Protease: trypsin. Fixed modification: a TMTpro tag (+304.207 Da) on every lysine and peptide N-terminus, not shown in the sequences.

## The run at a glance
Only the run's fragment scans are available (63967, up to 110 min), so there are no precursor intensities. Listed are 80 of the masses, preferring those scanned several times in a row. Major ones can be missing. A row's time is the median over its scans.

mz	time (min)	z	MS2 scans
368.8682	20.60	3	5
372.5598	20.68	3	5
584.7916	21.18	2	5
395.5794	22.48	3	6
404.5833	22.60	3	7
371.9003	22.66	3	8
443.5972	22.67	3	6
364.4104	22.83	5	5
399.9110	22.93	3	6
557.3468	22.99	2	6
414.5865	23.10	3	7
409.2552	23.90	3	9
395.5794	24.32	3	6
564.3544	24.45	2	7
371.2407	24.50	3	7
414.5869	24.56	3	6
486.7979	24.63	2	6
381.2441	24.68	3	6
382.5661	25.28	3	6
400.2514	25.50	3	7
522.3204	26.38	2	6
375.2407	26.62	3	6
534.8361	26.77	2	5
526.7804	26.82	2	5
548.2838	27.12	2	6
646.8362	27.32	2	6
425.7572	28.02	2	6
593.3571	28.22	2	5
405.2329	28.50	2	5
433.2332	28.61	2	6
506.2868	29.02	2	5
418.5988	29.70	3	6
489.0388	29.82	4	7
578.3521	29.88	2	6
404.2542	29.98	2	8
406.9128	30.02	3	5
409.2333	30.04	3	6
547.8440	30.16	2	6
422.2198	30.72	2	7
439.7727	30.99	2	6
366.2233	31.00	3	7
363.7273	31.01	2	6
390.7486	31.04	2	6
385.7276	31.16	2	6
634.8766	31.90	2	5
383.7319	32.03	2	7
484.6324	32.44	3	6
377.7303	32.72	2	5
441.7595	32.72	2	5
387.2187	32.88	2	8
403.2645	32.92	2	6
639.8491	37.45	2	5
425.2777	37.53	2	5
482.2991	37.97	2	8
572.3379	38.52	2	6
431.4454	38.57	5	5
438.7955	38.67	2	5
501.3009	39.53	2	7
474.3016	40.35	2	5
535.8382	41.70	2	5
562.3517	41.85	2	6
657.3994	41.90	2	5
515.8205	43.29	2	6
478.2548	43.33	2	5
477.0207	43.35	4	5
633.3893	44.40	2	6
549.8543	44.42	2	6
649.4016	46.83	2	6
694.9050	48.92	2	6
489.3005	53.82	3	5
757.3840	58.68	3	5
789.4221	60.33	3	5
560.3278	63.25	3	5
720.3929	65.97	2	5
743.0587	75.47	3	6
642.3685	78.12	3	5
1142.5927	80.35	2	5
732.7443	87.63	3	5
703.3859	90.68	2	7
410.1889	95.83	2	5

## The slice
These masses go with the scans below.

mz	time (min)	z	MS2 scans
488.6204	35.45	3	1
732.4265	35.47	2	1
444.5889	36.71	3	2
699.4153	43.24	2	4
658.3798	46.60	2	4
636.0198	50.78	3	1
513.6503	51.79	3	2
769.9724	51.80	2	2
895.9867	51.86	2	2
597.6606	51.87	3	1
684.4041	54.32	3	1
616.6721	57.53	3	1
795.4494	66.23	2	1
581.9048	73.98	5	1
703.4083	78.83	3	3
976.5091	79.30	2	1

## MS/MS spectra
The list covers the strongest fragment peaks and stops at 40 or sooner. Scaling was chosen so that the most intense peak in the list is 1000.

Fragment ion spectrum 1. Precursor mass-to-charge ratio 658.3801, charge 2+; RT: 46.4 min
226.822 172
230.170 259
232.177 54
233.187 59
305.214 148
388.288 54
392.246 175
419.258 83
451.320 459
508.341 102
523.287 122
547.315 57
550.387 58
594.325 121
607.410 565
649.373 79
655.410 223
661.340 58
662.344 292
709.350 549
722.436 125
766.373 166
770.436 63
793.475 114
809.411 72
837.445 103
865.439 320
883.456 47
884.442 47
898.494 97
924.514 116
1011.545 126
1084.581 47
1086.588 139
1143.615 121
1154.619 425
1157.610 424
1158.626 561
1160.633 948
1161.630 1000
Candidate peptides: {"SMADGVK": "99%"}
Interpreted peaks:
- 607.410: y3
- 709.350: b4
- 451.320: y1
- 865.439: b6
- 392.246: b1
- 766.373: b5
- 305.214: tag ion
- 722.436: y4
- 523.287: b2
- 594.325: b3
- 924.514: y6
- 793.475: y5
- 837.445: a6
- 649.373: precursor-H2O 2+
- 550.387: y2

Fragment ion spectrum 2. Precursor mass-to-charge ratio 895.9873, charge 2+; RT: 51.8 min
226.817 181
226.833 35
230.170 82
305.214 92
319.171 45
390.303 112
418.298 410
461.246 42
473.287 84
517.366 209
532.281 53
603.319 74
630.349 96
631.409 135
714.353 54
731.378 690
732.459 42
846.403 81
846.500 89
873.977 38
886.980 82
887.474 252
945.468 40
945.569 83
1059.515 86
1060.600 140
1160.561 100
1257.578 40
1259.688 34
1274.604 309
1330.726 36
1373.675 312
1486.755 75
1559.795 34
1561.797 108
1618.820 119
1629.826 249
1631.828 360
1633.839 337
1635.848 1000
Candidate peptides: {"LVNTNVDQAAAASGR": "99%"}
Interpreted peaks:
- 731.378: y8
- 418.298: b1
- 1373.675: y14
- 1274.604: y13
- 887.474: precursor-NH3 2+
- 517.366: b2
- 1060.600: b7
- 631.409: b3
- 390.303: a1
- 1160.561: y12
- 305.214: tag ion
- 846.500: b5
- 1059.515: y11
- 945.569: b6
- 886.980: precursor-H2O 2+
- 846.403: y9
- 603.319: y7
- 714.353: y8-NH3
- 532.281: y6
- 319.171: y3
- 461.246: y5
- 732.459: b4
- 945.468: y10
- 1257.578: y13-NH3
- 1330.726: b10
- 1259.688: b9

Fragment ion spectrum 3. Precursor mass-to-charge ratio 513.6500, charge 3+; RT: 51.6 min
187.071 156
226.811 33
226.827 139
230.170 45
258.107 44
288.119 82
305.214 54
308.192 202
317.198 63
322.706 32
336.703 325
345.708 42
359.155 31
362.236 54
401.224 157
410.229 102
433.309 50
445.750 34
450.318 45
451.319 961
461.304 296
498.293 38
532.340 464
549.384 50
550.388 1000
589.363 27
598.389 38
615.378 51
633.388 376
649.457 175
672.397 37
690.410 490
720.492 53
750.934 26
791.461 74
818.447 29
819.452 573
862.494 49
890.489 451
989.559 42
Candidate peptides: {"GVATGEAVVK": "99%"}
Interpreted peaks:
- 550.388: y2
- 451.319: y1
- 819.452: b6
- 690.410: b5
- 532.340: b3
- 890.489: b7
- 633.388: b4
- 461.304: b2
- 649.457: y3
- 187.071: int(GE)
- 288.119: int(TGE)
- 791.461: a6
- 362.236: b1
- 305.214: tag ion
- 720.492: y4
- 615.378: b4-H2O
- 433.309: a2
- 862.494: a7
- 258.107: int(GEA)
- 989.559: b8
- 672.397: b5-H2O
- 359.155: int(ATGE)
- 589.363: y9 2+

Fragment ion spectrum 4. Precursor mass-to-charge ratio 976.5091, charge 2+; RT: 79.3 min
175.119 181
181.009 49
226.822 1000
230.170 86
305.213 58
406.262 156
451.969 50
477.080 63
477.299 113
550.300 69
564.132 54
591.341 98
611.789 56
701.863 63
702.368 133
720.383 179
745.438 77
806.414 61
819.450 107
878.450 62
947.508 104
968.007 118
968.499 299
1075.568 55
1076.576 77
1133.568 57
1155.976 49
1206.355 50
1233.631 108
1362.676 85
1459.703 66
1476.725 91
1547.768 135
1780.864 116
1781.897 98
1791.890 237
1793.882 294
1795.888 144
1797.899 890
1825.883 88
Candidate peptides: {"TANEVQQAANAIFDR": "99%"}
Interpreted peaks:
- 175.119: y1
- 720.383: b4
- 406.262: b1
- 702.368: b4-H2O
- 477.299: b2
- 819.450: b5
- 947.508: b6
- 591.341: b3
- 550.300: y4
- 806.414: y7
- 305.213: tag ion
- 1133.568: y10
- 1075.568: b7

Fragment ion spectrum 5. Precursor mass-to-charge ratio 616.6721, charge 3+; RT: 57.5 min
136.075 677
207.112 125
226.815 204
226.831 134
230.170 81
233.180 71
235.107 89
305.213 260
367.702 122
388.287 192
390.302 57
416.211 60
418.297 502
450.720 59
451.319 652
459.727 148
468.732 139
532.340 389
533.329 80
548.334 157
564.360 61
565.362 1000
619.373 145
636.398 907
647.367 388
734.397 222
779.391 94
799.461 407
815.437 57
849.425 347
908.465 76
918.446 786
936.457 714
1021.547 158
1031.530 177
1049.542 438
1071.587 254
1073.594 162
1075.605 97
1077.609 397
Candidate peptides: {"INN(+0.98)SDSLYANK": "90%", "IN(+0.98)NSDSLYANK": "10%"}
Same sequence; the site is what is uncertain.
Interpreted peaks, taking the likeliest candidate:
- 565.362: y2
- 636.398: y3
- 918.446: b6-H2O
- 936.457: b6
- 136.075: immonium Y
- 451.319: y1
- 418.297: b1
- 1049.542: b7
- 799.461: y4
- 532.340: b2
- 647.367: b3
- 849.425: b5
- 305.213: tag ion
- 734.397: b4
- 1031.530: b7-H2O
- 1021.547: a7
- 548.334: y2-NH3
- 619.373: a3
- 207.112: int(YA-CO)
- 235.107: int(YA)
- 908.465: a6
- 390.302: a1

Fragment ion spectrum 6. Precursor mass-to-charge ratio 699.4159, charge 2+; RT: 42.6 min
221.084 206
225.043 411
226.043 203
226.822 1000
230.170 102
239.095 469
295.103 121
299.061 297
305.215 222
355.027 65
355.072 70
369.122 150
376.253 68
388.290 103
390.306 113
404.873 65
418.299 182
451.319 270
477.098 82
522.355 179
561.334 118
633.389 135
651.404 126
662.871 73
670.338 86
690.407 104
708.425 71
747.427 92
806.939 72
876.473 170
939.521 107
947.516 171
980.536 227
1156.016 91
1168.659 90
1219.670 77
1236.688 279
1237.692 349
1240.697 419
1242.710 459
Candidate peptides: {"ISGANEAK": "98%"}
Interpreted peaks:
- 451.319: y1
- 980.536: y7
- 305.215: tag ion
- 418.299: b1
- 522.355: y2
- 947.516: b7
- 876.473: b6
- 633.389: b4
- 651.404: y3
- 390.306: a1
- 690.407: precursor-H2O 2+
- 747.427: b5

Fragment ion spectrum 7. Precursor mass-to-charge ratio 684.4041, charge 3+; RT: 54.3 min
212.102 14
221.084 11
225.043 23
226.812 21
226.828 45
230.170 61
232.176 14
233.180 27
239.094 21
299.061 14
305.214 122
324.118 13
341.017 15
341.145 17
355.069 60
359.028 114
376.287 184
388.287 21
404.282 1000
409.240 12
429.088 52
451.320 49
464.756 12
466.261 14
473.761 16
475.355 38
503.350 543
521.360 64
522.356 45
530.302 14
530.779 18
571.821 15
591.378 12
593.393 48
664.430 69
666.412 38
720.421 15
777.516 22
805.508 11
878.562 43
Candidate peptides: no reliable match

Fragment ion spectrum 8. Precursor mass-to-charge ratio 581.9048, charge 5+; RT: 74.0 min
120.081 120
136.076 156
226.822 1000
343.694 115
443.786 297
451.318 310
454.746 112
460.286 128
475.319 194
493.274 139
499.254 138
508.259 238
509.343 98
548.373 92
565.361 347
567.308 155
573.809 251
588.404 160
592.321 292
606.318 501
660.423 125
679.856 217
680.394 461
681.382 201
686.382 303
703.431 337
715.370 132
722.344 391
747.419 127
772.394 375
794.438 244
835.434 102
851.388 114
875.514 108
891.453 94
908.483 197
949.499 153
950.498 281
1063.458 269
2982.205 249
Candidate peptides: {"NHDTGVSPVFAGGVEYAITPEIATR": "90%"}
Interpreted peaks:
- 606.318: b9 2+
- 772.394: b4
- 686.382: y6
- 508.259: b7 2+
- 679.856: b10 2+
- 136.076: immonium Y
- 499.254: b7-H2O 2+
- 715.370: b11 2+
- 460.286: y4
- 120.081: immonium F
- 343.694: y6 2+

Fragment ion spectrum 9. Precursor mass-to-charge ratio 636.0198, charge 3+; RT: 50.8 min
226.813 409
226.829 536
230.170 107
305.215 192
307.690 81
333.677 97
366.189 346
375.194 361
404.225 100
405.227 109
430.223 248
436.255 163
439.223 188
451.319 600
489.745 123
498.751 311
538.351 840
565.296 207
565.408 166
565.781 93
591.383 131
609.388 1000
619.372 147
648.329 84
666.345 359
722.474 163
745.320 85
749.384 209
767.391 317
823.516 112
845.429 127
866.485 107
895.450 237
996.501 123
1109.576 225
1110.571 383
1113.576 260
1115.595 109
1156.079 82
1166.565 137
Candidate peptides: {"METTQTSTIASK": "99%"}
Interpreted peaks:
- 609.388: y3
- 538.351: y2
- 451.319: y1
- 666.345: b3
- 767.391: b4
- 895.450: b5
- 749.384: b4-H2O
- 565.296: b2
- 305.215: tag ion
- 436.255: b1
- 722.474: y4
- 1166.565: b8-H2O
- 591.383: y3-H2O
- 996.501: b6
- 823.516: y5
- 648.329: b3-H2O

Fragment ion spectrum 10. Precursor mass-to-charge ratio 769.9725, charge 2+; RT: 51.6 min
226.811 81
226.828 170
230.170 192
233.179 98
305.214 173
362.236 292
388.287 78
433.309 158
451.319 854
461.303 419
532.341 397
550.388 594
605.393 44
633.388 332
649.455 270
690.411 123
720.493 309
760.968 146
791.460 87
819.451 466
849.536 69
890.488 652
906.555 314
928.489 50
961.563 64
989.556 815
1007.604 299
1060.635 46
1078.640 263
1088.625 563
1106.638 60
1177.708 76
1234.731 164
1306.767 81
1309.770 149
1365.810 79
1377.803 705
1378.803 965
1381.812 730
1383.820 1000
The same neutral mass as scan 3, in a different charge state and at about the same time. Shared peaks include that scan's b5, b6, b7, b8, y1, y2, y3 and y4.
Candidate peptides: {"GVATGEAVVK": "99%"}
Interpreted peaks:
- 451.319: y1
- 989.556: b8
- 890.488: b7
- 550.388: y2
- 1088.625: b9
- 819.451: b6
- 461.303: b2
- 532.341: b3
- 633.388: b4
- 906.555: y6
- 720.493: y4
- 1007.604: y7
- 362.236: b1
- 649.455: y3
- 1078.640: y8
- 305.214: tag ion
- 433.309: a2
- 760.968: precursor-H2O 2+
- 690.411: b5
- 791.460: a6
- 1177.708: y9
- 849.536: y5
- 961.563: a8
- 1060.635: y8-H2O
- 605.393: a4

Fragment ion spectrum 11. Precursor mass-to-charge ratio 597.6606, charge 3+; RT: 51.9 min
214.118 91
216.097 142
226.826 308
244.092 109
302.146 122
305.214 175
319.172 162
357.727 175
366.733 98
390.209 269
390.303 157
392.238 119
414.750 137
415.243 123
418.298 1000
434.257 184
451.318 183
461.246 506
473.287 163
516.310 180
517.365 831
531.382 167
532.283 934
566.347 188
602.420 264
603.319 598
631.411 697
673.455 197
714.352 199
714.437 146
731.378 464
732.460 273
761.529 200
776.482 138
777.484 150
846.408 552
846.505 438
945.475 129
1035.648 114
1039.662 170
Same neutral mass as scan 2, in a different charge state and at about the same time. Recurring here: scan 2's b5, y3, y5, y6, y7, y8, y9 and y10.
Candidate peptides: {"LVNTNVDQAAAASGR": "99%"}
Interpreted peaks:
- 418.298: b1
- 532.283: y6
- 517.365: b2
- 631.411: b3
- 603.319: y7
- 846.408: y9
- 461.246: y5
- 731.378: y8
- 846.505: b5
- 732.460: b4
- 390.209: y4
- 714.352: y8-NH3
- 305.214: tag ion
- 319.172: y3
- 390.303: a1
- 216.097: int(NT)
- 945.475: y10
- 302.146: y3-NH3
- 244.092: int(DQ)
- 214.118: int(VN)

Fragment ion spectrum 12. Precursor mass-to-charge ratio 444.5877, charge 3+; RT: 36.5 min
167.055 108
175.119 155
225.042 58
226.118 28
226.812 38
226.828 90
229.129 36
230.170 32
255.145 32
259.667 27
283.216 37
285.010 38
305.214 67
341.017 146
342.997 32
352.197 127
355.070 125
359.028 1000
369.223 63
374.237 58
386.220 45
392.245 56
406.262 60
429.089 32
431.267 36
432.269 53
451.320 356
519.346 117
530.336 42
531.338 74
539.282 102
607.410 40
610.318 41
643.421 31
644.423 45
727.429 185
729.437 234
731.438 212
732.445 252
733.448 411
Relative to scan 1, the neutral mass is about 16.00 Da heavier. Shared peaks include that scan's b1, y1 and y3. Moved by the same mass: that scan's b2 to 539.282, b3 to 610.318.
Candidate peptides: {"SM(+15.99)ADGVK": "90%"}
Interpreted peaks:
- 451.320: y1
- 539.282: b2
- 305.214: tag ion
- 392.245: b1
- 610.318: b3
- 607.410: y3

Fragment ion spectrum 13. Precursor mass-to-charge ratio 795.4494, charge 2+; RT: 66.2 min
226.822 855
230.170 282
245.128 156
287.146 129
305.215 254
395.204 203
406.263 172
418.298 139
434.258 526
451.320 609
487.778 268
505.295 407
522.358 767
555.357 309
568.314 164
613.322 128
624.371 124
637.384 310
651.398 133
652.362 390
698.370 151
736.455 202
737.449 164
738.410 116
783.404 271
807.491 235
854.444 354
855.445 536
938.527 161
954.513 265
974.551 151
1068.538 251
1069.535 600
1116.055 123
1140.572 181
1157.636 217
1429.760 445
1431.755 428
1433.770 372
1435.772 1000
Candidate peptides: {"EAFMAVDAK": "99%"}
Interpreted peaks:
- 522.358: y2
- 451.320: y1
- 434.258: b1
- 505.295: b2
- 652.362: b3
- 854.444: b5
- 637.384: y3
- 783.404: b4
- 305.215: tag ion
- 1068.538: b7
- 807.491: y5
- 736.455: y4
- 406.263: a1
- 938.527: y6
- 624.371: a3

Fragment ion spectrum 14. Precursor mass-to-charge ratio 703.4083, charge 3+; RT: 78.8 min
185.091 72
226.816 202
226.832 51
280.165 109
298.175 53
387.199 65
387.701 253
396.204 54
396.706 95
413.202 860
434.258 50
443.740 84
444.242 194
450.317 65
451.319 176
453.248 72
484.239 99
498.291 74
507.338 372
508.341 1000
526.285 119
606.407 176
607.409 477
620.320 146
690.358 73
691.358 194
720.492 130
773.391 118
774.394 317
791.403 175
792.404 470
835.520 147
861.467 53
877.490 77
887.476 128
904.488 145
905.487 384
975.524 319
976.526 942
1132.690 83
Candidate peptides: {"EGEATLAPSLDLVGK": "99%"}
Interpreted peaks:
- 508.341: y2
- 976.526: b7
- 413.202: int(PSLD)
- 607.409: y3
- 792.404: b5
- 905.487: b6
- 774.394: b5-H2O
- 691.358: b4
- 451.319: y1
- 835.520: y5
- 620.320: b3
- 720.492: y4
- 887.476: b6-H2O
- 526.285: int(PSLDL)
- 280.165: int(PSL-H2O)
- 1132.690: y8
- 877.490: a6
- 185.091: int(PS)
- 298.175: int(PSL)
- 434.258: b1

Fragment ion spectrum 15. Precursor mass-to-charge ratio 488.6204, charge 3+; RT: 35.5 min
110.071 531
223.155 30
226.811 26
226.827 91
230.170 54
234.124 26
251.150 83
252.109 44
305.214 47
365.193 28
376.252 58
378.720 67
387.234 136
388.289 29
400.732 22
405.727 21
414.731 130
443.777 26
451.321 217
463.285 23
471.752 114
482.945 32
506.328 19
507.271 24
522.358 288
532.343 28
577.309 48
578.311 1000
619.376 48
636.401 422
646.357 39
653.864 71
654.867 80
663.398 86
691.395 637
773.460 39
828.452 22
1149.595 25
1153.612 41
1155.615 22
Candidate peptides: {"ASDLHNAK": "99%"}
Interpreted peaks:
- 578.311: b3
- 691.395: b4
- 110.071: immonium H
- 636.401: y3
- 522.358: y2
- 451.321: y1
- 387.234: y4 2+
- 414.731: b5 2+
- 471.752: b6 2+
- 663.398: a4
- 251.150: int(LH)
- 378.720: y4-NH3 2+
- 376.252: b1
- 619.376: y3-NH3
- 305.214: tag ion
- 252.109: int(HN)
- 773.460: y4
- 482.945: precursor-NH3 3+
- 223.155: int(LH-CO)
- 365.193: int(LHN)
- 443.777: y5 2+
- 507.271: b7 2+
- 463.285: b2
- 828.452: b5
- 405.727: b5-H2O 2+

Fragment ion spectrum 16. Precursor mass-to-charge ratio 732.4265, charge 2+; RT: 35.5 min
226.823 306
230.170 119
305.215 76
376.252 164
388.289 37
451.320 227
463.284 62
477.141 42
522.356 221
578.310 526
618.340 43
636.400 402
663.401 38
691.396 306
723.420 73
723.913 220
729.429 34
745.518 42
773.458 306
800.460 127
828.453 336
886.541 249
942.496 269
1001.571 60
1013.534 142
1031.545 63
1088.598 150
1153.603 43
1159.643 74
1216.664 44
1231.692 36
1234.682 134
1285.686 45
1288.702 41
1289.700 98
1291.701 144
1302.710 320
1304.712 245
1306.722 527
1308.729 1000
The same neutral mass as scan 15, in a different charge state and at about the same time. Recurring here: that scan's b2, b3, b4, b5, y1, y2, y3 and y4.
Candidate peptides: {"ASDLHNAK": "99%"}
Interpreted peaks:
- 578.310: b3
- 636.400: y3
- 828.453: b5
- 691.396: b4
- 773.458: y4
- 942.496: b6
- 886.541: y5
- 451.320: y1
- 522.356: y2
- 723.913: precursor-NH3 2+
- 376.252: b1
- 1088.598: y7
- 1013.534: b7
- 800.460: a5
- 305.215: tag ion
- 723.420: precursor-H2O 2+
- 463.284: b2
- 1001.571: y6
- 663.401: a4

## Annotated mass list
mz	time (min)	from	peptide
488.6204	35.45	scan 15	ASDLHNAK
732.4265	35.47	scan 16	ASDLHNAK
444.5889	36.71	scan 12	SM(+15.99)ADGVK
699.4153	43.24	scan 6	ISGANEAK
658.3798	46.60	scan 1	SMADGVK
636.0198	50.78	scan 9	METTQTSTIASK
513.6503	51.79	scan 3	GVATGEAVVK
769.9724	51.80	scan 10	GVATGEAVVK
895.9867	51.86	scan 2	LVNTNVDQAAAASGR
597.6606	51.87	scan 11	LVNTNVDQAAAASGR
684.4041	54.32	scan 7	unassigned
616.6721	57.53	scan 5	INN(+0.98)SDSLYANK (site uncertain)
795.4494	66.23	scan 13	EAFMAVDAK
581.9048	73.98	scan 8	NHDTGVSPVFAGGVEYAITPEIATR
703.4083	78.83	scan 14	EGEATLAPSLDLVGK
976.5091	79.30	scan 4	TANEVQQAANAIFDR